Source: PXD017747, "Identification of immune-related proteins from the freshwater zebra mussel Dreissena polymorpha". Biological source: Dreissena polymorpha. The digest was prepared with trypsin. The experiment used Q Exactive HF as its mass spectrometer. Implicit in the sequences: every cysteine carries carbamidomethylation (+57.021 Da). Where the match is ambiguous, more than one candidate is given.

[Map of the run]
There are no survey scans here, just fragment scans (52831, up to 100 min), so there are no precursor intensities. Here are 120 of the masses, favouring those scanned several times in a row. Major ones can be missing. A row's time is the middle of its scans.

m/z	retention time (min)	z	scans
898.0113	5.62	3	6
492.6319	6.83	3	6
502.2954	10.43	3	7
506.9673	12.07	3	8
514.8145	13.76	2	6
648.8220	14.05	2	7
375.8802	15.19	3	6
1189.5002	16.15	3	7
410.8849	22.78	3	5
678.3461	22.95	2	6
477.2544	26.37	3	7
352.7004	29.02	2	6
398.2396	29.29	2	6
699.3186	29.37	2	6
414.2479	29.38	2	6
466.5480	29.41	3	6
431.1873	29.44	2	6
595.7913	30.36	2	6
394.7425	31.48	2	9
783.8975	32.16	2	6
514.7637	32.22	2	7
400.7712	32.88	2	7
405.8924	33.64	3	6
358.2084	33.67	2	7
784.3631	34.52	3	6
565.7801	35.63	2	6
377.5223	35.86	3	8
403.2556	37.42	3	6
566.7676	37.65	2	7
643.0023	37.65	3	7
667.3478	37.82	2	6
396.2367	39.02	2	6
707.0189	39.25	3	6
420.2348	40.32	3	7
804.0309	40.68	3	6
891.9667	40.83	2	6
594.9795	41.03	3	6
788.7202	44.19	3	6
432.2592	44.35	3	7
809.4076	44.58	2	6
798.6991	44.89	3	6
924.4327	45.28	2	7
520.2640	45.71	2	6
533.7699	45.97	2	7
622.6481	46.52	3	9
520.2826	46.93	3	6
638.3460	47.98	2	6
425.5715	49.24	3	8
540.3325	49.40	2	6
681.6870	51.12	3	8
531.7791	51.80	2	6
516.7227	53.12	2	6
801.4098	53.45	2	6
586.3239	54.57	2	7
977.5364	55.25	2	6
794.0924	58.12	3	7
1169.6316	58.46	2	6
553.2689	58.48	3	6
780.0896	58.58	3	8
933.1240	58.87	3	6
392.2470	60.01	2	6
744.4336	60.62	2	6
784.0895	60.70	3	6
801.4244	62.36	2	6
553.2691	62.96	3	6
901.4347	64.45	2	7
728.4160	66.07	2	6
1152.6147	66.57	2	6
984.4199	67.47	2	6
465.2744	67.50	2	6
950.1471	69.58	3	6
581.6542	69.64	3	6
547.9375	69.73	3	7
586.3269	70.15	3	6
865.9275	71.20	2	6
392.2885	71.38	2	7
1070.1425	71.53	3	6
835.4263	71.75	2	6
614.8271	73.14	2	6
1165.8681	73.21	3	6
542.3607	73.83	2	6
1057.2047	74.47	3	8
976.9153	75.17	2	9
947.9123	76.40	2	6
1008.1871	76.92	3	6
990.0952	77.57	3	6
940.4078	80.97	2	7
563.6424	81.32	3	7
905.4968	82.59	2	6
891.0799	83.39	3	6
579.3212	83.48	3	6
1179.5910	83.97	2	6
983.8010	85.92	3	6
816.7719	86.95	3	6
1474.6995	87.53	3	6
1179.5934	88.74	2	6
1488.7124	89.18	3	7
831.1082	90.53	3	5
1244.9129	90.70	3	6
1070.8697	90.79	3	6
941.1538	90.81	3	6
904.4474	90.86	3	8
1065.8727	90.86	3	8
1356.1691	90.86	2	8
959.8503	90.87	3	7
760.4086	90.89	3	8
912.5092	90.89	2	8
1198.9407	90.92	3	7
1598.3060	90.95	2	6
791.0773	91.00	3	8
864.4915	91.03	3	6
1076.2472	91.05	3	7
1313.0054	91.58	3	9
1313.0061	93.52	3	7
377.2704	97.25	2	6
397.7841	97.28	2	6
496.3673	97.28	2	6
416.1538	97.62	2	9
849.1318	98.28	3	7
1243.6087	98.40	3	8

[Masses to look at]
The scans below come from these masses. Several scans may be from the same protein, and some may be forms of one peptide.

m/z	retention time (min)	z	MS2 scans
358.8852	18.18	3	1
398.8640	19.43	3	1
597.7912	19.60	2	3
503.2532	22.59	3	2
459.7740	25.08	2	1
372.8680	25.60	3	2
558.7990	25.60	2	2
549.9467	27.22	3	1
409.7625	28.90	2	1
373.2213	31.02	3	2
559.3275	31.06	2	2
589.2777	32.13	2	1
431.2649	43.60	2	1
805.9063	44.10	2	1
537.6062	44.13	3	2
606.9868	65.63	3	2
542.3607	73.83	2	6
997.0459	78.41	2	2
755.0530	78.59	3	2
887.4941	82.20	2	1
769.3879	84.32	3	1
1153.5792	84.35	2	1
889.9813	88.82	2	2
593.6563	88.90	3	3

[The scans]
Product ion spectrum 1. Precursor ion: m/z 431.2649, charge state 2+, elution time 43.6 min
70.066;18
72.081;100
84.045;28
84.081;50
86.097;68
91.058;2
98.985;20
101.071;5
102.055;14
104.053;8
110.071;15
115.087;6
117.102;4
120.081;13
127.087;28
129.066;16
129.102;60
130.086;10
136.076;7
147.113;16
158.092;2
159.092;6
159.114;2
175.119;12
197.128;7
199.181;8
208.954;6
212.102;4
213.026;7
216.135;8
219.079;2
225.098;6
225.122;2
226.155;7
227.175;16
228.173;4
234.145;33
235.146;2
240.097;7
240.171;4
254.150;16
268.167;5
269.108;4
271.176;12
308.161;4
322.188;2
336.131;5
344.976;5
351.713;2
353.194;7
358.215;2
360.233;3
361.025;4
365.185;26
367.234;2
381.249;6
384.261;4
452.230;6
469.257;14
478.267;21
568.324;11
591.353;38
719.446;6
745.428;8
Peak assignments: {"147.113": "y1 +K", "234.145": "y2 +S", "365.185": "y3 +M", "478.267": "y4 +L", "591.353": "y5 +L", "271.176": "b2 +VK(carb)", "384.261": "b3 +L", "358.215": "b6²⁺ +LMS", "129.102": "y1-H2O", "130.086": "y1-NH3", "216.135": "y2-H2O", "745.428": "y6-NH3", "254.150": "b2-NH3", "367.234": "b3-NH3", "240.171": "b4-H2O²⁺", "199.181": "internal-LL-CO", "219.079": "internal-MS", "227.175": "internal-LL", "72.081": "Imm-V", "84.081": "Imm-K-NH3", "86.097": "Imm-L/I", "104.053": "Imm-M"}
Best candidate: VK(carb)LLMSK
ID confidence: 50%
Competing matches: (carb)-VKLLMSK, 40%
Localization is not certain.

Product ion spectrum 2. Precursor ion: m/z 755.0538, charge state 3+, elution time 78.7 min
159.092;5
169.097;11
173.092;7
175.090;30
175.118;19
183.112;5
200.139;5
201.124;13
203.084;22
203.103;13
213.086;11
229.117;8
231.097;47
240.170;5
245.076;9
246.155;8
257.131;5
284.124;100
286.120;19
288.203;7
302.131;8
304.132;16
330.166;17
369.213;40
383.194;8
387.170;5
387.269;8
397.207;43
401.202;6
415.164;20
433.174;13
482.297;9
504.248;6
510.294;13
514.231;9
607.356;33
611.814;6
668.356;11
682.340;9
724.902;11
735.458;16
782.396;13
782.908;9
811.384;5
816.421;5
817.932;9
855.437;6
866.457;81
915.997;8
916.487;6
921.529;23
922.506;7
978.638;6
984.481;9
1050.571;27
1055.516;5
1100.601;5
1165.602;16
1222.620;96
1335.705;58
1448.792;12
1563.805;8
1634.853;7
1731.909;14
Peak assignments: {"175.118": "y1 +R", "288.203": "y2 +L", "387.269": "y3 +V", "607.356": "y5 +GY", "735.458": "y6 +K", "921.529": "y7 +W", "1050.571": "y8 +E", "1165.602": "y9 +D", "1222.620": "y10 +G", "611.814": "y10²⁺", "1335.705": "y11 +L", "668.356": "y11²⁺", "1448.792": "y12 +I", "724.902": "y12²⁺", "1563.805": "y13 +D", "1634.853": "y14 +A", "817.932": "y14²⁺", "1731.909": "y15 +P", "866.457": "y15²⁺", "915.997": "y16²⁺ +V", "203.084": "b2 +MA", "304.132": "b3 +T", "433.174": "b4 +E", "286.120": "b3-H2O", "415.164": "b4-H2O", "514.231": "b5-H2O", "175.090": "a2", "169.097": "internal-PA", "173.092": "internal-AT", "201.124": "internal-EV-CO", "203.103": "internal-TE-CO", "213.086": "internal-TE-H2O", "229.117": "internal-EV", "231.097": "internal-TE", "245.076": "internal-DE", "284.124": "internal-PAD", "330.166": "internal-TEV", "383.194": "internal-VPAD", "397.207": "internal-EVPA", "401.202": "internal-ATEV", "510.294": "internal-PADIL", "159.092": "Imm-W"}
Best candidate: MATEVPADILGDEWKGYVLR
ID confidence: 99%
Competing matches: nothing close

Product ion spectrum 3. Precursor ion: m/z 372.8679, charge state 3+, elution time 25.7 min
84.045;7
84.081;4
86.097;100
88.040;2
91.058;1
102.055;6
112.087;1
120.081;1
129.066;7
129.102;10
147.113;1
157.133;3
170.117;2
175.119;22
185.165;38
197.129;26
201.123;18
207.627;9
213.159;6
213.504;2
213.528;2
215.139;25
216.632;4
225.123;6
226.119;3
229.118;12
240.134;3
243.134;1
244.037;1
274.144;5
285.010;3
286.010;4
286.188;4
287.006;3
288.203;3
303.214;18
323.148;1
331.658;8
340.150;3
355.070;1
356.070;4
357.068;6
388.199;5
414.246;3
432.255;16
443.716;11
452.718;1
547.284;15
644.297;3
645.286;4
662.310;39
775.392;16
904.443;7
Peak assignments: {"175.119": "y1 +R", "303.214": "y2 +K", "432.255": "y3 +E", "216.632": "y3²⁺", "547.284": "y4 +D", "274.144": "y4²⁺", "662.310": "y5 +D", "331.658": "y5²⁺", "775.392": "y6 +I", "388.199": "y6²⁺", "904.443": "y7 +E", "452.718": "y7²⁺", "213.159": "b2 +LV", "286.188": "y2-NH3", "414.246": "y3-H2O", "207.627": "y3-H2O²⁺", "644.297": "y5-H2O", "645.286": "y5-NH3", "323.148": "y5-NH3²⁺", "443.716": "y7-H2O²⁺", "185.165": "a2", "201.123": "internal-VE-CO", "215.139": "internal-EI-CO", "225.123": "internal-EI-H2O", "229.118": "internal-VE", "243.134": "internal-EI", "84.045": "Imm-E-H2O", "84.081": "Imm-K-NH3", "86.097": "Imm-L/I", "88.040": "Imm-D", "102.055": "Imm-E", "112.087": "Imm-R-NH3"}
Best candidate: LVEIDDEKR
ID confidence: 99%
Competing matches: nothing close

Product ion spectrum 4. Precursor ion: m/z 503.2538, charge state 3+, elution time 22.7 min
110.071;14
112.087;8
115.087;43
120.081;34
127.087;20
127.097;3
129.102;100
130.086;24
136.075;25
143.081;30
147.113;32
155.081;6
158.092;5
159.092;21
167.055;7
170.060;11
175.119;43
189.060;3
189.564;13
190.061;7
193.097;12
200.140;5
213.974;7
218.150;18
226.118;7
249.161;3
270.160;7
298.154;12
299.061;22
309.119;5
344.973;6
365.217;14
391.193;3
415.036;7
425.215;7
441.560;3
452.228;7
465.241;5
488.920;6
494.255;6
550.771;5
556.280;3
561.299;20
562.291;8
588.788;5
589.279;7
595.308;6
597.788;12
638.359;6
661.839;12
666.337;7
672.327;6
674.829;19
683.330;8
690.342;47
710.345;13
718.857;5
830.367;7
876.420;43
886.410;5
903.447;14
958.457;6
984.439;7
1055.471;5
Peak assignments: {"147.113": "y1 +K", "218.150": "y2 +A", "365.217": "y3 +F", "494.255": "y4 +E", "595.308": "y5 +T", "298.154": "y5²⁺", "666.337": "y6 +A", "391.193": "y7²⁺ +D", "597.788": "y10²⁺ +QRE", "683.330": "y11²⁺ +K(carb)", "718.857": "y12²⁺ +A", "143.081": "b2 +AA", "129.102": "y1-H2O", "130.086": "y1-NH3", "200.140": "y2-H2O", "588.788": "y10-H2O²⁺", "589.279": "y10-NH3²⁺", "674.829": "y11-NH3²⁺", "425.215": "b4-NH3", "710.345": "b6-NH3", "672.327": "b12-H2O²⁺", "115.087": "a2", "112.087": "Imm-R-NH3", "120.081": "Imm-F"}
Best candidate: AAK(carb)QREDATEFAK
ID confidence: 90%
Competing matches: nothing close

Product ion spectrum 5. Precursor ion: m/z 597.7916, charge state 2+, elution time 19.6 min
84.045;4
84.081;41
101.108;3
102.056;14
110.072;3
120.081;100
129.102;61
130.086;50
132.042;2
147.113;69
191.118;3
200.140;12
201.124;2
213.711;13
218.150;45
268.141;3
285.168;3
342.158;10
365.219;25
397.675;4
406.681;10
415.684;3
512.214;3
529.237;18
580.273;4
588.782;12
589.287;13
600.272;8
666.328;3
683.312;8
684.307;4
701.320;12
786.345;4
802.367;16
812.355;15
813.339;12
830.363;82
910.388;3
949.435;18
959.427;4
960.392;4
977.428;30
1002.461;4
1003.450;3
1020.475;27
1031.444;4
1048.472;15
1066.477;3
Compared with scan 4, the neutral mass is about 313.17 Da lighter. The peaks in common include that scan's y1, y2 and y3.
Peak assignments: {"147.113": "y1 +K", "218.150": "y2 +A", "365.219": "y3 +F", "285.168": "b2 +QR", "529.237": "b4 +ED", "600.272": "b5 +A", "701.320": "b6 +T", "830.363": "b7 +E", "415.684": "b7²⁺", "977.428": "b8 +F", "1048.472": "b9 +A", "129.102": "y1-H2O", "130.086": "y1-NH3", "200.140": "y2-H2O", "201.124": "y2-NH3", "268.141": "b2-NH3", "512.214": "b4-NH3", "683.312": "b6-H2O", "342.158": "b6-H2O²⁺", "812.355": "b7-H2O", "813.339": "b7-NH3", "406.681": "b7-H2O²⁺", "959.427": "b8-H2O", "1031.444": "b9-NH3", "802.367": "a7", "949.435": "a8", "1020.475": "a9", "588.782": "p-H2O²⁺", "84.045": "Imm-E-H2O", "84.081": "Imm-K-NH3", "101.108": "Imm-K", "102.056": "Imm-E", "120.081": "Imm-F", "589.287": "p-H2O²⁺ isotope"}
Best candidate: QREDATEFAK
ID confidence: 99%
Competing matches: nothing close

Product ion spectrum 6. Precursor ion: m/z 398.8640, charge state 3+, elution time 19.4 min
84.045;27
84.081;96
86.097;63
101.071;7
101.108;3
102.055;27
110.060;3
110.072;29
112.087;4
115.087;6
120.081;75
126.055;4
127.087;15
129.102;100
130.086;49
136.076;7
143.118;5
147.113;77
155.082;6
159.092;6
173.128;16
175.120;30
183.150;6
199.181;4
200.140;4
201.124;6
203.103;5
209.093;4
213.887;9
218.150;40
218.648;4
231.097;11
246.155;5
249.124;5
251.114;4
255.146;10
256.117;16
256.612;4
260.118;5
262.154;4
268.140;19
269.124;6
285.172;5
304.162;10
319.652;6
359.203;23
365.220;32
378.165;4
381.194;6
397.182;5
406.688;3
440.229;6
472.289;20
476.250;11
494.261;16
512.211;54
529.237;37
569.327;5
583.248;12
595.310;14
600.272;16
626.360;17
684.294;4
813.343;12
The same neutral mass as scan 5, at another charge and at about the same time. Shared peaks include scan 5's b4, b5, y1, y2 and y3.
Peak assignments: {"147.113": "y1 +K", "218.150": "y2 +A", "365.220": "y3 +F", "494.261": "y4 +E", "595.310": "y5 +T", "529.237": "b4", "600.272": "b5 +A", "129.102": "y1-H2O", "130.086": "y1-NH3", "200.140": "y2-H2O", "201.124": "y2-NH3", "476.250": "y4-H2O", "268.140": "b2-NH3", "397.182": "b3-NH3", "512.211": "b4-NH3", "256.117": "b4-H2O²⁺", "256.612": "b4-NH3²⁺", "583.248": "b5-NH3", "684.294": "b6-NH3", "813.343": "b7-NH3", "101.071": "a1", "203.103": "internal-TE-CO", "231.097": "internal-TE", "378.165": "internal-TEF", "84.045": "Imm-E-H2O", "84.081": "Imm-K-NH3", "101.108": "Imm-K", "102.055": "Imm-E", "112.087": "Imm-R-NH3", "120.081": "Imm-F"}
Best candidate: QREDATEFAK
ID confidence: 99%
Competing matches: nothing close

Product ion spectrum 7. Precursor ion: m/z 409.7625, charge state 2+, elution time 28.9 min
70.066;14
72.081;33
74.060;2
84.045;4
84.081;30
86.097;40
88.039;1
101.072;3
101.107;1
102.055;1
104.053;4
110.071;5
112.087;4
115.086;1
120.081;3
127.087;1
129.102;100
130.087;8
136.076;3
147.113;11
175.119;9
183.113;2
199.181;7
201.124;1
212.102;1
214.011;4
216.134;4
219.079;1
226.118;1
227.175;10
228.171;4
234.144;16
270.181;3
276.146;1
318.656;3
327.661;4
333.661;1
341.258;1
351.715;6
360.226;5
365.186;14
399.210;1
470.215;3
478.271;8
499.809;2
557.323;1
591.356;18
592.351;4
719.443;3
Peak assignments: {"147.113": "y1 +K", "234.144": "y2 +S", "365.186": "y3 +M", "478.271": "y4 +L", "591.356": "y5 +L", "719.443": "y6 +K", "360.226": "y6²⁺", "228.171": "b2 +VK", "341.258": "b3 +L", "129.102": "y1-H2O", "130.087": "y1-NH3", "216.134": "y2-H2O", "351.715": "y6-NH3²⁺", "199.181": "internal-LL-CO", "219.079": "internal-MS", "227.175": "internal-LL", "72.081": "Imm-V", "84.081": "Imm-K-NH3", "86.097": "Imm-L/I", "101.107": "Imm-K", "104.053": "Imm-M"}
Best candidate: VKLLMSK
ID confidence: 99%
Competing matches: nothing close

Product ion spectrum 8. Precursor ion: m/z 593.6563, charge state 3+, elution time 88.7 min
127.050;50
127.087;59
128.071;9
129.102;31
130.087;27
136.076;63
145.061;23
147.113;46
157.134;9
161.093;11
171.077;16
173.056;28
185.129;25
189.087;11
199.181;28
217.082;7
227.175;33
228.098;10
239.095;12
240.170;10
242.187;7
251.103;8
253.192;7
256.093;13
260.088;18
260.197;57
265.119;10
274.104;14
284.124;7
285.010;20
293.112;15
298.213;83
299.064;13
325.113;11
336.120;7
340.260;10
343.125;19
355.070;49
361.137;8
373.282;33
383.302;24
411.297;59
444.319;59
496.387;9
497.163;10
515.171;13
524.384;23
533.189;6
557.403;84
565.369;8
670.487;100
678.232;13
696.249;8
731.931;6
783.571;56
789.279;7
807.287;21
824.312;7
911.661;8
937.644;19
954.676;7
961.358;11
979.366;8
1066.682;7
Peak assignments: {"147.113": "y1 +K", "260.197": "y2 +I", "373.282": "y3 +L", "444.319": "y4 +A", "557.403": "y5 +L", "670.487": "y6 +L", "783.571": "y7 +L", "954.676": "y8 +K(carb)", "173.056": "b2 +GD", "274.104": "b3 +T", "361.137": "b4 +S", "533.189": "b6 +GD", "696.249": "b7 +Y", "129.102": "y1-H2O", "130.087": "y1-NH3", "242.187": "y2-H2O", "937.644": "y8-NH3", "1066.682": "y9-NH3", "256.093": "b3-H2O", "343.125": "b4-H2O", "515.171": "b6-H2O", "678.232": "b7-H2O", "807.287": "b8-H2O", "979.366": "b9-NH3", "145.061": "a2", "157.134": "internal-LA-CO", "161.093": "internal-TS-CO", "171.077": "internal-TS-H2O", "185.129": "internal-LA", "189.087": "internal-TS", "199.181": "internal-LL-CO", "217.082": "internal-DT", "227.175": "internal-LL", "260.088": "internal-SGD", "265.119": "internal-YE-CO", "293.112": "internal-YE", "298.213": "internal-LLA", "336.120": "internal-GDY", "340.260": "internal-LLL", "411.297": "internal-LLLA", "136.076": "Imm-Y"}
Best candidate: GDTSGDYEK(carb)LLLALIK
ID confidence: 90%
Competing matches: nothing close

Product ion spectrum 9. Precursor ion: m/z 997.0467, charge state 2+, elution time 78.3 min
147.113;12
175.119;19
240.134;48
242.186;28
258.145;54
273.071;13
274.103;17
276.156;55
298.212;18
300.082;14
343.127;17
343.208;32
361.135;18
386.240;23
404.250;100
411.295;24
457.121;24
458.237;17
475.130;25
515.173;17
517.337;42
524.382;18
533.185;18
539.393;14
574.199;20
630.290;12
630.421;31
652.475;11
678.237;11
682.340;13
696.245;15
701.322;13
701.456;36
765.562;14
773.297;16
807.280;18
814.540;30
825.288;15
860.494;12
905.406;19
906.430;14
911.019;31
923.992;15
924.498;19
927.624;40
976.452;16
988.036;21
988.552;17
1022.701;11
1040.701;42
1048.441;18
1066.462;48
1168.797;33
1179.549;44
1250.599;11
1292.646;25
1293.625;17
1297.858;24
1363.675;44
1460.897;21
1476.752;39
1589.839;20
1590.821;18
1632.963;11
Against scan 8, this peptide measures about 214.13 Da heavier. Shared peaks include scan 8's b3, b4, b6, b7 and y1. Shifted by that mass: scan 8's y8 to 1168.797 (y10 here).
Peak assignments: {"147.113": "y1 +K", "276.156": "y2 +E", "404.250": "y3 +K", "517.337": "y4 +I", "630.421": "y5 +L", "701.456": "y6 +A", "814.540": "y7 +L", "927.624": "y8 +L", "1040.701": "y9 +L", "1168.797": "y10 +K", "1297.858": "y11 +E", "1460.897": "y12 +Y", "1632.963": "y14 +GD", "860.494": "y15²⁺ +S", "911.019": "y16²⁺ +T", "274.103": "b3 +GDT", "361.135": "b4 +S", "533.185": "b6 +GD", "696.245": "b7 +Y", "825.288": "b8 +E", "1066.462": "b10 +KL", "1179.549": "b11 +L", "1292.646": "b12 +L", "1363.675": "b13 +A", "682.340": "b13²⁺", "1476.752": "b14 +L", "1589.839": "b15 +I", "923.992": "b17²⁺ +KE", "258.145": "y2-H2O", "386.240": "y3-H2O", "1022.701": "y9-H2O", "343.127": "b4-H2O", "515.173": "b6-H2O", "678.237": "b7-H2O", "807.280": "b8-H2O", "1048.441": "b10-H2O", "988.036": "p-H2O²⁺", "242.186": "internal-KL", "298.212": "internal-LLA", "411.295": "internal-LLLA", "924.498": "b17²⁺ isotope"}
Best candidate: GDTSGDYEKLLLALIKEK
ID confidence: 99%
Competing matches: nothing close

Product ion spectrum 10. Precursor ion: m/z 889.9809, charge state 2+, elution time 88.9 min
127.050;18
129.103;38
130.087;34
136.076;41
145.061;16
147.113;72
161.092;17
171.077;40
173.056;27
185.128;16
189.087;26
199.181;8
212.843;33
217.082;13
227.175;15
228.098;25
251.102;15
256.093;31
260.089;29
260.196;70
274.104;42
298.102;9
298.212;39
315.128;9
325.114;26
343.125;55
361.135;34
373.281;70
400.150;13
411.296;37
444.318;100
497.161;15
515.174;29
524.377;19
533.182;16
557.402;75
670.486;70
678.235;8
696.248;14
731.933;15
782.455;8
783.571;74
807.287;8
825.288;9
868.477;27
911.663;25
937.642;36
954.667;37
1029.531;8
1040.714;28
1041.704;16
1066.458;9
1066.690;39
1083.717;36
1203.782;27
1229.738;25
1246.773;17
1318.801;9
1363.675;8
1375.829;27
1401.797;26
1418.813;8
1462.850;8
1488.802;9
Same neutral mass as scan 8, at another charge and at about the same time. The peaks in common include scan 8's y1, y2, y3, y4, y5, y6, y7 and y8.
Peak assignments: {"147.113": "y1 +K", "260.196": "y2 +I", "373.281": "y3 +L", "444.318": "y4 +A", "557.402": "y5 +L", "670.486": "y6 +L", "783.571": "y7 +L", "954.667": "y8 +K(carb)", "1083.717": "y9 +E", "1246.773": "y10 +Y", "1418.813": "y12 +GD", "173.056": "b2 +GD", "274.104": "b3 +T", "361.135": "b4 +S", "533.182": "b6 +GD", "696.248": "b7 +Y", "825.288": "b8 +E", "129.103": "y1-H2O", "130.087": "y1-NH3", "937.642": "y8-NH3", "1066.690": "y9-NH3", "1229.738": "y10-NH3", "1401.797": "y12-NH3", "256.093": "b3-H2O", "343.125": "b4-H2O", "400.150": "b5-H2O", "515.174": "b6-H2O", "678.235": "b7-H2O", "807.287": "b8-H2O", "145.061": "a2", "161.092": "internal-TS-CO", "171.077": "internal-TS-H2O", "185.128": "internal-LA", "189.087": "internal-TS", "199.181": "internal-LL-CO", "217.082": "internal-DT", "227.175": "internal-LL", "260.089": "internal-SGD", "298.212": "internal-LLA", "411.296": "internal-LLLA", "136.076": "Imm-Y"}
Best candidate: GDTSGDYEK(carb)LLLALIK
ID confidence: 90%
Competing matches: nothing close

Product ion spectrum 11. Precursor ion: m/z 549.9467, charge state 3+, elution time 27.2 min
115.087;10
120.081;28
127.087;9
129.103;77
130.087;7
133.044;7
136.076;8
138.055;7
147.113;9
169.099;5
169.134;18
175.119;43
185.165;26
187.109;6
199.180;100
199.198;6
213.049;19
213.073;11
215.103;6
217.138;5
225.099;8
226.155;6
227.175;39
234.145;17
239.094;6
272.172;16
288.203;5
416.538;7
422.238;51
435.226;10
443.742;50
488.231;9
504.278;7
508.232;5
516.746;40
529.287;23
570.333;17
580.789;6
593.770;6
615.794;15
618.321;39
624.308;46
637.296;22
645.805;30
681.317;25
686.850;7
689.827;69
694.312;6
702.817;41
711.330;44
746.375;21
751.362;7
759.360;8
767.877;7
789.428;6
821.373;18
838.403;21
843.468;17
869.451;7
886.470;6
Peak assignments: {"175.119": "y1 +R", "272.172": "y2 +P", "751.362": "y5 +CYR", "838.403": "y6 +S", "488.231": "y7²⁺ +H", "516.746": "y8²⁺ +G", "580.789": "y9²⁺ +K", "624.308": "y10²⁺ +S", "416.538": "y10³⁺", "689.827": "y11²⁺ +M", "746.375": "y12²⁺ +L", "821.373": "y6-NH3", "508.232": "y8-NH3²⁺", "615.794": "y10-NH3²⁺", "681.317": "y11-NH3²⁺", "129.103": "a1", "133.044": "Imm-C(cam)", "136.076": "Imm-Y"}
Best candidate: (carb)-LLMSKGHSCYRPR
ID confidence: 40%
Competing matches: LLMSK(carb)GHSCYRPR, 25%; other, 35%
Localization is not certain.

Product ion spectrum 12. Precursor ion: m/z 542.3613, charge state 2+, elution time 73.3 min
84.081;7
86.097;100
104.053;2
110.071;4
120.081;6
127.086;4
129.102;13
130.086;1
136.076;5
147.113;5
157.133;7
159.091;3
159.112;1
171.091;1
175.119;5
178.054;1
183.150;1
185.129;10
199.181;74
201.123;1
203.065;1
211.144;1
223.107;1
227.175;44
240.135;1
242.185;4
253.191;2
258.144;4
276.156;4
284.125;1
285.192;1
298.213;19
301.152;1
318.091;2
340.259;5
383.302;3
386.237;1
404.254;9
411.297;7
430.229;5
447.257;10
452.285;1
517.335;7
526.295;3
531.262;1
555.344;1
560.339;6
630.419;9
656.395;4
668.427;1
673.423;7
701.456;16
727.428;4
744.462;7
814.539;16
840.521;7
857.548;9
Peak assignments: {"147.113": "y1 +K", "276.156": "y2 +E", "447.257": "y3 +K(carb)", "560.339": "y4 +I", "673.423": "y5 +L", "744.462": "y6 +A", "857.548": "y7 +L", "227.175": "b2 +LL", "340.259": "b3 +L", "411.297": "b4 +A", "129.102": "y1-H2O", "130.086": "y1-NH3", "258.144": "y2-H2O", "430.229": "y3-NH3", "656.395": "y5-NH3", "727.428": "y6-NH3", "840.521": "y7-NH3", "199.181": "a2", "383.302": "a4", "157.133": "internal-LA-CO", "185.129": "internal-LA", "285.192": "internal-IK(carb)", "298.213": "internal-LLA", "301.152": "internal-K(carb)E", "84.081": "Imm-K-NH3", "86.097": "Imm-L/I"}
Best candidate: LLLALIK(carb)EK
ID confidence: 90%
Competing matches: nothing close

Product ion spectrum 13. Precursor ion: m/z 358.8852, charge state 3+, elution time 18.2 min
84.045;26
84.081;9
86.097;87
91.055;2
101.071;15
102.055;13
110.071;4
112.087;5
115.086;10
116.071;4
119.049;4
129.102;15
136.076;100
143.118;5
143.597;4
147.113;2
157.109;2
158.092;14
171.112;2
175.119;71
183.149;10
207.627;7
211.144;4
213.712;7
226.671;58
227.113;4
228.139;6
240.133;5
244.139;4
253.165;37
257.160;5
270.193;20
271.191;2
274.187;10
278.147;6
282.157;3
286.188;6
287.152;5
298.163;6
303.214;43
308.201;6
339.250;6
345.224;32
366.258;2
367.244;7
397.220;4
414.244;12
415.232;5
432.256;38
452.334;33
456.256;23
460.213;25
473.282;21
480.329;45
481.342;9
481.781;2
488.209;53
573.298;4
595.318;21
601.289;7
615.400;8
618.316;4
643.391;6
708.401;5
Peak assignments: {"175.119": "y1 +R", "303.214": "y2 +K", "432.256": "y3 +E", "595.318": "y4 +Y", "298.163": "y4²⁺", "708.401": "y5 +L", "270.193": "b2 +LR", "367.244": "b3 +P", "480.329": "b4 +L", "643.391": "b5 +Y", "157.109": "y1-H2O", "158.092": "y1-NH3", "286.188": "y2-NH3", "143.597": "y2-NH3²⁺", "414.244": "y3-H2O", "415.232": "y3-NH3", "207.627": "y3-H2O²⁺", "253.165": "b2-NH3", "339.250": "a3", "452.334": "a4", "615.400": "a5", "183.149": "internal-PL-CO", "211.144": "internal-PL", "84.045": "Imm-E-H2O", "84.081": "Imm-K-NH3", "86.097": "Imm-L/I", "102.055": "Imm-E", "112.087": "Imm-R-NH3", "136.076": "Imm-Y"}
Best candidate: LRPLYEKR
ID confidence: 99%
Competing matches: nothing close

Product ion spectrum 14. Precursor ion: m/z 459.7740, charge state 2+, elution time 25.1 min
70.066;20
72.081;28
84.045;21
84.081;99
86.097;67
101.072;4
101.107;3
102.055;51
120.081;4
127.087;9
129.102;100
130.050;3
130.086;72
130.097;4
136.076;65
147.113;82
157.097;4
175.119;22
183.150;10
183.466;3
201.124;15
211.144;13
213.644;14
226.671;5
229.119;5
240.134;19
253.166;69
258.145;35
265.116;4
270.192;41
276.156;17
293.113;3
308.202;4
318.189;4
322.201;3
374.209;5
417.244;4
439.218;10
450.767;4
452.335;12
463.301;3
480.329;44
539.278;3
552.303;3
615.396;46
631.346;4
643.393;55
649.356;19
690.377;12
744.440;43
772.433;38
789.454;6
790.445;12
Against scan 13, this peptide measures about 156.10 Da lighter. Shared peaks include scan 13's b2, b4 and b5. Shifted by that mass: that scan's y2 to 147.113 (y1 here), y3 to 276.156 (y2 here), y4 to 439.218 (y3 here), y5 to 552.303 (y4 here).
Peak assignments: {"147.113": "y1 +K", "276.156": "y2 +E", "439.218": "y3 +Y", "552.303": "y4 +L", "649.356": "y5 +P", "270.192": "b2 +LR", "480.329": "b4 +PL", "643.393": "b5 +Y", "322.201": "b5²⁺", "772.433": "b6 +E", "129.102": "y1-H2O", "130.086": "y1-NH3", "258.145": "y2-H2O", "631.346": "y5-H2O", "253.166": "b2-NH3", "463.301": "b4-NH3", "452.335": "a4", "615.396": "a5", "744.440": "a6", "450.767": "p-H2O²⁺", "183.150": "internal-PL-CO", "211.144": "internal-PL", "265.116": "internal-YE-CO", "293.113": "internal-YE", "374.209": "internal-PLY", "70.066": "Imm-P", "84.045": "Imm-E-H2O", "84.081": "Imm-K-NH3", "86.097": "Imm-L/I", "101.107": "Imm-K", "102.055": "Imm-E", "136.076": "Imm-Y"}
Best candidate: LRPLYEK
ID confidence: 99%
Competing matches: nothing close

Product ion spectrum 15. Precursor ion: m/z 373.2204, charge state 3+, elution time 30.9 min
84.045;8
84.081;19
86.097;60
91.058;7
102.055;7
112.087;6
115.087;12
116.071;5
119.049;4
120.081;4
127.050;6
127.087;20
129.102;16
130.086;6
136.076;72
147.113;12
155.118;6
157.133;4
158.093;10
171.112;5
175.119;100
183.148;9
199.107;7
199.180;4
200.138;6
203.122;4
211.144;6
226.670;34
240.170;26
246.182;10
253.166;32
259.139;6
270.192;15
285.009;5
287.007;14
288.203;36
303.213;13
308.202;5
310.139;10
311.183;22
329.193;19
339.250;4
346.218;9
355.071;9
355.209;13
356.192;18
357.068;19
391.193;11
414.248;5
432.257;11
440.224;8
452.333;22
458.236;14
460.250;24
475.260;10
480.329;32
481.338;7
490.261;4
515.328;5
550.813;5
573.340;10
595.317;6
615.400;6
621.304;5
Relative to scan 13, this peptide measures about 43.01 Da heavier. Recurring here: that scan's b2, b4 and y1. Shifted by that mass: scan 13's y2 to 346.218, y3 to 475.260.
Peak assignments: {"175.119": "y1 +R", "346.218": "y2 +K(carb)", "475.260": "y3 +E", "270.192": "b2 +LR", "480.329": "b4 +PL", "158.093": "y1-NH3", "329.193": "y2-NH3", "458.236": "y3-NH3", "621.304": "y4-NH3", "253.166": "b2-NH3", "127.087": "b2-NH3²⁺", "339.250": "a3", "452.333": "a4", "183.148": "internal-PL-CO", "211.144": "internal-PL", "84.045": "Imm-E-H2O", "86.097": "Imm-L/I", "102.055": "Imm-E", "112.087": "Imm-R-NH3", "136.076": "Imm-Y"}
Best candidate: LRPLYEK(carb)R
ID confidence: 85%
Competing matches: other, 15%

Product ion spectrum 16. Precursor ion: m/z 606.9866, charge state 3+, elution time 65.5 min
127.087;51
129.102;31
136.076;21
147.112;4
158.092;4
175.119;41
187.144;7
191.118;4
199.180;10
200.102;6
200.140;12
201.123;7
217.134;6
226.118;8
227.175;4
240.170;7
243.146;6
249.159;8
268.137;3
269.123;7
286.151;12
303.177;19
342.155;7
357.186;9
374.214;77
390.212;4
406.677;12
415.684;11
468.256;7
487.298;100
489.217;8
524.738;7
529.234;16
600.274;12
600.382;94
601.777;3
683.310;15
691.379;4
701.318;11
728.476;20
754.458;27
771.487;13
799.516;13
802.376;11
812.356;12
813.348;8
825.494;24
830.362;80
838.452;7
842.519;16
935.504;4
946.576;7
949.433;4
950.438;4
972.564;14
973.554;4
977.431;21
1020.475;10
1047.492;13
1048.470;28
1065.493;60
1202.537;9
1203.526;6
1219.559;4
Against scan 6, the neutral mass is about 624.37 Da heavier. Shared peaks include scan 6's b4 and b5. Moved by the same mass: that scan's y1 to 771.487 (y6 here), y2 to 842.519 (y7 here).
Peak assignments: {"175.119": "y1 +R", "303.177": "y2 +Q", "374.214": "y3 +A", "487.298": "y4 +L", "600.382": "y5 +L", "771.487": "y6 +K(carb)", "842.519": "y7 +A", "529.234": "b4", "600.274": "b5 +A", "701.318": "b6 +T", "830.362": "b7 +E", "415.684": "b7²⁺", "977.431": "b8 +F", "489.217": "b8²⁺", "1048.470": "b9 +A", "524.738": "b9²⁺", "1219.559": "b10 +K(carb)", "158.092": "y1-NH3", "286.151": "y2-NH3", "357.186": "y3-NH3", "754.458": "y6-NH3", "825.494": "y7-NH3", "972.564": "y8-NH3", "268.137": "b2-NH3", "683.310": "b6-H2O", "342.155": "b6-H2O²⁺", "812.356": "b7-H2O", "406.677": "b7-H2O²⁺", "1202.537": "b10-NH3", "601.777": "b10-NH3²⁺", "949.433": "a8", "1020.475": "a9", "199.180": "internal-LL-CO", "200.102": "internal-AQ", "227.175": "internal-LL", "243.146": "internal-AK(carb)", "390.212": "internal-FAK(carb)", "950.438": "a8 isotope"}
Best candidate: QREDATEFAK(carb)LLAQR
ID confidence: 90%
Competing matches: nothing close

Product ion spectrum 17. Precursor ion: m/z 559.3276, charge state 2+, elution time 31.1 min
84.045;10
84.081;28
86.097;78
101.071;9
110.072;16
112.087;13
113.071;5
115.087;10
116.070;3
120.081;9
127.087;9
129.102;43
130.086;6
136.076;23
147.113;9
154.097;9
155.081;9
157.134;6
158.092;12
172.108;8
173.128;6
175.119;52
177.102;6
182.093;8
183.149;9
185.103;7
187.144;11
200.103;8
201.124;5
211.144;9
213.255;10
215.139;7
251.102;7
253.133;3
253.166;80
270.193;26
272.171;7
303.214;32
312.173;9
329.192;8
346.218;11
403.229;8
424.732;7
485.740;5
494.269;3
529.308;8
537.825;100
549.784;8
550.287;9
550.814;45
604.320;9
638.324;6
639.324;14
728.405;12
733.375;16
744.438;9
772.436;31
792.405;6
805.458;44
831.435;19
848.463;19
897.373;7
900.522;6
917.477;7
Same neutral mass as scan 15, at another charge and at about the same time. Recurring here: that scan's b2, y1 and y2.
Peak assignments: {"175.119": "y1 +R", "346.218": "y2 +K(carb)", "638.324": "y4 +YE", "848.463": "y6 +PL", "424.732": "y6²⁺", "270.193": "b2 +LR", "772.436": "b6", "158.092": "y1-NH3", "329.192": "y2-NH3", "831.435": "y6-NH3", "494.269": "y7-NH3²⁺", "253.166": "b2-NH3", "744.438": "a6", "550.814": "p-NH3²⁺", "183.149": "internal-PL-CO", "211.144": "internal-PL", "84.045": "Imm-E-H2O", "86.097": "Imm-L/I", "112.087": "Imm-R-NH3", "136.076": "Imm-Y"}
Best candidate: LRPLYEK(carb)R
ID confidence: 90%
Competing matches: nothing close

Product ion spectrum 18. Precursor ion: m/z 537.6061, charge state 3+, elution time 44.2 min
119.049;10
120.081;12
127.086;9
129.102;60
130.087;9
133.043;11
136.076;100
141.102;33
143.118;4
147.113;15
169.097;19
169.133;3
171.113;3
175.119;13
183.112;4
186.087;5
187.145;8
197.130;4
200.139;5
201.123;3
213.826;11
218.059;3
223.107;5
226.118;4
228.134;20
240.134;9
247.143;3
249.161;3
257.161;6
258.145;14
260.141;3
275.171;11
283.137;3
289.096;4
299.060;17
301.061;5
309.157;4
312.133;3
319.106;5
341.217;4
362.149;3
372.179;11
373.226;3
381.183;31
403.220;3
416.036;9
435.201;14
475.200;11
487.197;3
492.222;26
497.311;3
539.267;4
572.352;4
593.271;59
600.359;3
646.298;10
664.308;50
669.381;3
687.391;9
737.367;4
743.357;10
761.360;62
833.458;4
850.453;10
Peak assignments: {"147.113": "y1 +K", "275.171": "y2 +Q", "435.201": "y3 +C", "492.222": "y4 +G", "593.271": "y5 +T", "664.308": "y6 +A", "761.360": "y7 +P", "381.183": "y7²⁺", "260.141": "b2 +MK", "373.226": "b3 +L", "600.359": "b5 +NI", "687.391": "b6 +S", "850.453": "b7 +Y", "129.102": "y1-H2O", "130.087": "y1-NH3", "257.161": "y2-H2O", "258.145": "y2-NH3", "475.200": "y4-NH3", "646.298": "y6-H2O", "743.357": "y7-H2O", "372.179": "y7-H2O²⁺", "669.381": "b6-H2O", "141.102": "internal-PA-CO", "169.097": "internal-PA", "183.112": "internal-IS-H2O", "200.139": "internal-LN-CO", "201.123": "internal-IS", "218.059": "internal-GC", "228.134": "internal-LN", "289.096": "internal-CQ", "319.106": "internal-TGC", "341.217": "internal-LNI", "487.197": "internal-PATGC", "133.043": "Imm-C(cam)", "136.076": "Imm-Y"}
Best candidate: MKLNISYPATGCQK
ID confidence: 99%
Competing matches: nothing close

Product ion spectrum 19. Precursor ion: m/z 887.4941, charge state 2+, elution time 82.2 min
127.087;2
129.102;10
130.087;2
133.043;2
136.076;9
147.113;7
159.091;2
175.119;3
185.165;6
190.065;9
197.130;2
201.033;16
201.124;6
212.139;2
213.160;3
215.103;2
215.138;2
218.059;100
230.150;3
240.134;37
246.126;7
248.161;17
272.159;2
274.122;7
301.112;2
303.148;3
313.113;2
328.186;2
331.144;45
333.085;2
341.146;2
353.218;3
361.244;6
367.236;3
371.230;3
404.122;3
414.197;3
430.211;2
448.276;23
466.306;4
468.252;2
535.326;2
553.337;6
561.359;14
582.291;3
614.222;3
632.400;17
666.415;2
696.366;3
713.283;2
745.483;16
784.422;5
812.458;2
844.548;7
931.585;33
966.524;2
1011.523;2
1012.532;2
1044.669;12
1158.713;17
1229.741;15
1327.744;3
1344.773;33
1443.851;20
Peak assignments: {"147.113": "y1 +K", "248.161": "y2 +T", "361.244": "y3 +I", "448.276": "y4 +S", "561.359": "y5 +L", "632.400": "y6 +A", "745.483": "y7 +L", "844.548": "y8 +V", "931.585": "y9 +S", "1044.669": "y10 +L", "1158.713": "y11 +N", "1229.741": "y12 +A", "1344.773": "y13 +D", "1443.851": "y14 +V", "218.059": "b2 +GC", "331.144": "b3 +I", "430.211": "b4 +V", "129.102": "y1-H2O", "130.087": "y1-NH3", "230.150": "y2-H2O", "1327.744": "y13-NH3", "713.283": "b7-NH3", "190.065": "a2", "303.148": "a3", "185.165": "internal-IV-CO", "197.130": "internal-IT-H2O", "201.124": "internal-LS", "213.160": "internal-IV", "215.103": "internal-VD", "215.138": "internal-IT", "246.126": "internal-CI-CO", "272.159": "internal-ALS", "274.122": "internal-CI", "301.112": "internal-DAN", "328.186": "internal-IVD", "371.230": "internal-SVLA", "414.197": "internal-DANL", "133.043": "Imm-C(cam)"}
Best candidate: GCIVDANLSVLALSITK
ID confidence: 99%
Competing matches: nothing close

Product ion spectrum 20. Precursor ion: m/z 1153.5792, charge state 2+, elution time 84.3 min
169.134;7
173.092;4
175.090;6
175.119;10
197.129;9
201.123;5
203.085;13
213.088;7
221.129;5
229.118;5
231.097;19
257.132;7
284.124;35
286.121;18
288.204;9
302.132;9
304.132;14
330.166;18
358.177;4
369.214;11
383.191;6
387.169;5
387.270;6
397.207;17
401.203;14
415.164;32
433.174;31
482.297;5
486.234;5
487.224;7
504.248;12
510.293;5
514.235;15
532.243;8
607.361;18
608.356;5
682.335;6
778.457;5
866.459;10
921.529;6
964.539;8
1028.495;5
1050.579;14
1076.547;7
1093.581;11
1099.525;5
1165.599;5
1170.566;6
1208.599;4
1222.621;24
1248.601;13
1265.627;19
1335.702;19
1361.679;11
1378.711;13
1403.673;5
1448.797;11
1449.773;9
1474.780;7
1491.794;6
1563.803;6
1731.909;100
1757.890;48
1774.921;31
Against scan 2, the neutral mass is about 43.00 Da heavier. Recurring here: that scan's b2, b3, b4, y1, y2, y3 and y5. Moved by the same mass: that scan's y6 to 778.457, y7 to 964.539, y8 to 1093.581, y9 to 1208.599, y10 to 1265.627.
Peak assignments: {"175.119": "y1 +R", "288.204": "y2 +L", "387.270": "y3 +V", "607.361": "y5 +GY", "778.457": "y6 +K(carb)", "964.539": "y7 +W", "1093.581": "y8 +E", "1208.599": "y9 +D", "1265.627": "y10 +G", "1378.711": "y11 +L", "1491.794": "y12 +I", "1774.921": "y15 +PAD", "203.085": "b2 +MA", "304.132": "b3 +T", "433.174": "b4 +E", "532.243": "b5 +V", "1076.547": "y8-NH3", "1248.601": "y10-NH3", "1361.679": "y11-NH3", "1474.780": "y12-NH3", "1757.890": "y15-NH3", "286.121": "b3-H2O", "415.164": "b4-H2O", "514.235": "b5-H2O", "175.090": "a2", "504.248": "a5", "169.134": "internal-VP-CO", "173.092": "internal-AT", "197.129": "internal-VP", "201.123": "internal-EV-CO", "213.088": "internal-TE-H2O", "229.118": "internal-EV", "231.097": "internal-TE", "284.124": "internal-PAD", "302.132": "internal-ATE", "330.166": "internal-TEV", "383.191": "internal-VPAD", "397.207": "internal-EVPA", "401.203": "internal-ATEV", "510.293": "internal-PADIL"}
Best candidate: MATEVPADILGDEWK(carb)GYVLR
ID confidence: 90%
Competing matches: nothing close

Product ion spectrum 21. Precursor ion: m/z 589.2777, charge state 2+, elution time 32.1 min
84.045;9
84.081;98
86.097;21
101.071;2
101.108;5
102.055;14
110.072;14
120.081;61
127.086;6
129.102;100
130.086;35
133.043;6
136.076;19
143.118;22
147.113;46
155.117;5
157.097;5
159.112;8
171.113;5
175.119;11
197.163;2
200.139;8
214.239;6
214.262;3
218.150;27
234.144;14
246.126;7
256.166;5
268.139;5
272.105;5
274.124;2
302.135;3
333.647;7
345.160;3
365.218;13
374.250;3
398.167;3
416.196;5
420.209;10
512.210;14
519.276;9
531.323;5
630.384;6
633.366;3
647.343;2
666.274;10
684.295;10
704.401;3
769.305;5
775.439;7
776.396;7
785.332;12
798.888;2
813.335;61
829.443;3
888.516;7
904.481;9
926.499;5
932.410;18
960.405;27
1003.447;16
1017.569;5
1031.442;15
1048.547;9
Against scan 5, the neutral mass is about 17.03 Da lighter. The peaks in common include that scan's y1, y2 and y3. Shifted by that mass: scan 5's b2 to 268.139, b4 to 512.210, b6 to 684.295, b7 to 813.335, b8 to 960.405.
Peak assignments: {"147.113": "y1 +K", "218.150": "y2 +A", "365.218": "y3 +F", "268.139": "b2 +(pyro)-QR", "512.210": "b4 +ED", "684.295": "b6 +AT", "813.335": "b7 +E", "960.405": "b8 +F", "1031.442": "b9 +A", "129.102": "y1-H2O", "130.086": "y1-NH3", "200.139": "y2-H2O", "333.647": "b6-H2O²⁺", "398.167": "b7-H2O²⁺", "84.045": "a1", "932.410": "a8", "1003.447": "a9", "302.135": "internal-ATE", "84.081": "Imm-K-NH3", "101.071": "Imm-Q", "101.108": "Imm-K", "102.055": "Imm-E", "120.081": "Imm-F"}
Best candidate: (pyro)-QREDATEFAK
ID confidence: 99%
Competing matches: nothing close

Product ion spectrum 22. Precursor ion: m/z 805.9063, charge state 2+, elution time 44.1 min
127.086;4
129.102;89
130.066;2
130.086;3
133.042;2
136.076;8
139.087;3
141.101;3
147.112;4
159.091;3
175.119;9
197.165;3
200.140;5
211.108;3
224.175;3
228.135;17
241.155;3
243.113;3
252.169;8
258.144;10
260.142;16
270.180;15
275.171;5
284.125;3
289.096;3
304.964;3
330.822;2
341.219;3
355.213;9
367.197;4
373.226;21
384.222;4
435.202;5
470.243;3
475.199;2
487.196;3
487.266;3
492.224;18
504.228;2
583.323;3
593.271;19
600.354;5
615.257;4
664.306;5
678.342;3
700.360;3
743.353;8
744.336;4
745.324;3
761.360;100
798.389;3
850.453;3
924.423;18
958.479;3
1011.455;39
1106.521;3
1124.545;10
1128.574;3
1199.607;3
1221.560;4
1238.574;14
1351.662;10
Same neutral mass as scan 18, at another charge and at about the same time. The peaks in common include scan 18's b7, y1, y2, y3, y4, y5, y6 and y7.
Peak assignments: {"147.112": "y1 +K", "275.171": "y2 +Q", "435.202": "y3 +C", "492.224": "y4 +G", "593.271": "y5 +T", "664.306": "y6 +A", "761.360": "y7 +P", "924.423": "y8 +Y", "1011.455": "y9 +S", "1124.545": "y10 +I", "1238.574": "y11 +N", "1351.662": "y12 +L", "260.142": "b2 +MK", "373.226": "b3 +L", "487.266": "b4 +N", "600.354": "b5 +I", "850.453": "b7 +SY", "129.102": "y1-H2O", "130.086": "y1-NH3", "258.144": "y2-NH3", "475.199": "y4-NH3", "743.353": "y7-H2O", "744.336": "y7-NH3", "1106.521": "y10-H2O", "1221.560": "y11-NH3", "243.113": "b2-NH3", "355.213": "b3-H2O", "470.243": "b4-NH3", "583.323": "b5-NH3", "200.140": "internal-LN-CO", "228.135": "internal-LN", "289.096": "internal-CQ", "341.219": "internal-LNI", "487.196": "internal-PATGC", "615.257": "internal-PATGCQ", "133.042": "Imm-C(cam)", "136.076": "Imm-Y"}
Best candidate: MKLNISYPATGCQK
ID confidence: 99%
Competing matches: nothing close

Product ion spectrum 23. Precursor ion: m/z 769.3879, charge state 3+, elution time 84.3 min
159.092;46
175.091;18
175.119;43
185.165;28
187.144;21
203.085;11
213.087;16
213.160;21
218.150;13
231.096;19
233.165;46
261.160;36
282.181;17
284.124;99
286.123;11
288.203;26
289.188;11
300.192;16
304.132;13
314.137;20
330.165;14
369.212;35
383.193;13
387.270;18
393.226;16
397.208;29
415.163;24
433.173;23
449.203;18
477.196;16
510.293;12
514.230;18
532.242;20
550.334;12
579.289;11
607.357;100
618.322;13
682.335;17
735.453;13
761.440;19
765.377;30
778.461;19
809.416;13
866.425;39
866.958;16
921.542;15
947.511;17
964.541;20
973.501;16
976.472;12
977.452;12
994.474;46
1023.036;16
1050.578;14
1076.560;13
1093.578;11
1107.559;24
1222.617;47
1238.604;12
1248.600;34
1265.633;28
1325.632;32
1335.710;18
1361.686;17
The same neutral mass as scan 20, in a different charge state and at about the same time. Recurring here: scan 20's y1, y2, y3, y5, y6, y7, y8 and y10.
Peak assignments: {"175.119": "y1 +R", "288.203": "y2 +L", "387.270": "y3 +V", "550.334": "y4 +Y", "607.357": "y5 +G", "778.461": "y6 +K(carb)", "964.541": "y7 +W", "1093.578": "y8 +E", "1265.633": "y10 +GD", "203.085": "b2 +MA", "304.132": "b3 +T", "433.173": "b4 +E", "532.242": "b5 +V", "761.440": "y6-NH3", "947.511": "y7-NH3", "1076.560": "y8-NH3", "1248.600": "y10-NH3", "1361.686": "y11-NH3", "286.123": "b3-H2O", "415.163": "b4-H2O", "514.230": "b5-H2O", "175.091": "a2", "284.124": "internal-PAD", "330.165": "internal-TEV", "383.193": "internal-VPAD", "397.208": "internal-EVPA", "510.293": "internal-PADIL", "159.092": "Imm-W"}
Best candidate: MATEVPADILGDEWK(carb)GYVLR
ID confidence: 90%
Competing matches: nothing close

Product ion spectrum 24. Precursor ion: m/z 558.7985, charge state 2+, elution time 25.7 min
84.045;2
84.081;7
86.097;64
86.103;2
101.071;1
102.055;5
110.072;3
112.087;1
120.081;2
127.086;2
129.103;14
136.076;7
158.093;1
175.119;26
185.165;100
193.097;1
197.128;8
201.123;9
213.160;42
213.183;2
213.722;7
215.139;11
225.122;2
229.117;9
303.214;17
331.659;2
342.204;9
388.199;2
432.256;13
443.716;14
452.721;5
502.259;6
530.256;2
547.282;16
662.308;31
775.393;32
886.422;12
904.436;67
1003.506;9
Same neutral mass as scan 3, in a different charge state and at about the same time. The peaks in common include that scan's y3, y4, y5, y5²⁺, y6, y6²⁺, y7 and y7²⁺.
Peak assignments: {"175.119": "y1 +R", "303.214": "y2 +K", "432.256": "y3 +E", "547.282": "y4 +D", "662.308": "y5 +D", "331.659": "y5²⁺", "775.393": "y6 +I", "388.199": "y6²⁺", "904.436": "y7 +E", "452.721": "y7²⁺", "1003.506": "y8 +V", "502.259": "y8²⁺", "213.160": "b2 +LV", "342.204": "b3 +E", "158.093": "y1-NH3", "530.256": "y4-NH3", "886.422": "y7-H2O", "443.716": "y7-H2O²⁺", "185.165": "a2", "201.123": "internal-VE-CO", "229.117": "internal-VE", "84.045": "Imm-E-H2O", "84.081": "Imm-K-NH3", "86.097": "Imm-L/I", "102.055": "Imm-E", "112.087": "Imm-R-NH3"}
Best candidate: LVEIDDEKR
ID confidence: 99%
Competing matches: nothing close

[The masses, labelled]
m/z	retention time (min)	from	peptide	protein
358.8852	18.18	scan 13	LRPLYEKR	40S ribosomal protein S6 (A0A9D4KD07)
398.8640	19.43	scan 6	QREDATEFAK	40S ribosomal protein S6 (A0A9D4KD07)
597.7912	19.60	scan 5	QREDATEFAK	40S ribosomal protein S6 (A0A9D4KD07)
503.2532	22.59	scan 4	AAK(carb)QREDATEFAK	40S ribosomal protein S6 (A0A9D4KD07)
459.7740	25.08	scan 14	LRPLYEK	40S ribosomal protein S6 (A0A9D4KD07)
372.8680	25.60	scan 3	LVEIDDEKR	40S ribosomal protein S6 (A0A9D4KD07)
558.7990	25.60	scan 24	LVEIDDEKR	40S ribosomal protein S6 (A0A9D4KD07)
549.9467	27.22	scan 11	(carb)-LLMSKGHSCYRPR (only a guess)	40S ribosomal protein S6 (A0A9D4KD07), if the peptide is right
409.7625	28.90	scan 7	VKLLMSK	40S ribosomal protein S6 (A0A9D4KD07)
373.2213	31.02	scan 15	LRPLYEK(carb)R	40S ribosomal protein S6 (A0A9D4KD07)
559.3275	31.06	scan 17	LRPLYEK(carb)R	40S ribosomal protein S6 (A0A9D4KD07)
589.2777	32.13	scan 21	(pyro)-QREDATEFAK	40S ribosomal protein S6 (A0A9D4KD07)
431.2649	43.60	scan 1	VK(carb)LLMSK (site uncertain)	40S ribosomal protein S6 (A0A9D4KD07)
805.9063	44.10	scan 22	MKLNISYPATGCQK	40S ribosomal protein S6 (A0A9D4KD07)
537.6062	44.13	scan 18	MKLNISYPATGCQK	40S ribosomal protein S6 (A0A9D4KD07)
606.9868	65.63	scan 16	QREDATEFAK(carb)LLAQR	40S ribosomal protein S6 (A0A9D4KD07)
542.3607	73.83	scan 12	LLLALIK(carb)EK	Annexin (A0A9D4R6A9)
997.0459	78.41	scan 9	GDTSGDYEKLLLALIKEK	Annexin (A0A9D4R6A9)
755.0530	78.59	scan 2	MATEVPADILGDEWKGYVLR	40S ribosomal protein S6 (A0A9D4KD07)
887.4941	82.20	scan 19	GCIVDANLSVLALSITK	40S ribosomal protein S6 (A0A9D4KD07)
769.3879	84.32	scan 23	MATEVPADILGDEWK(carb)GYVLR	40S ribosomal protein S6 (A0A9D4KD07)
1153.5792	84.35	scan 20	MATEVPADILGDEWK(carb)GYVLR	40S ribosomal protein S6 (A0A9D4KD07)
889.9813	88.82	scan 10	GDTSGDYEK(carb)LLLALIK	Annexin (A0A9D4R6A9)
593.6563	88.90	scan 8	GDTSGDYEK(carb)LLLALIK	Annexin (A0A9D4R6A9)

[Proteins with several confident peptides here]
- Scans 1, 2, 3, 4, 5, 6, 7, 13, 14, 15, 16, 17, 18, 19, 20, 21, 22, 23 and 24: 10 peptides of 40S ribosomal protein S6 (DPMN_110450, A0A9D4KD07). These scans cover residues 1-51, 73-79, 99-115 and 200-217 of its 247 residues. Scan 11 may belong here too.
- Scans 8, 9, 10 and 12: 3 peptides of Annexin (DPMN_098065, A0A9D4R6A9). These scans cover residues 311-328 of its 328 residues.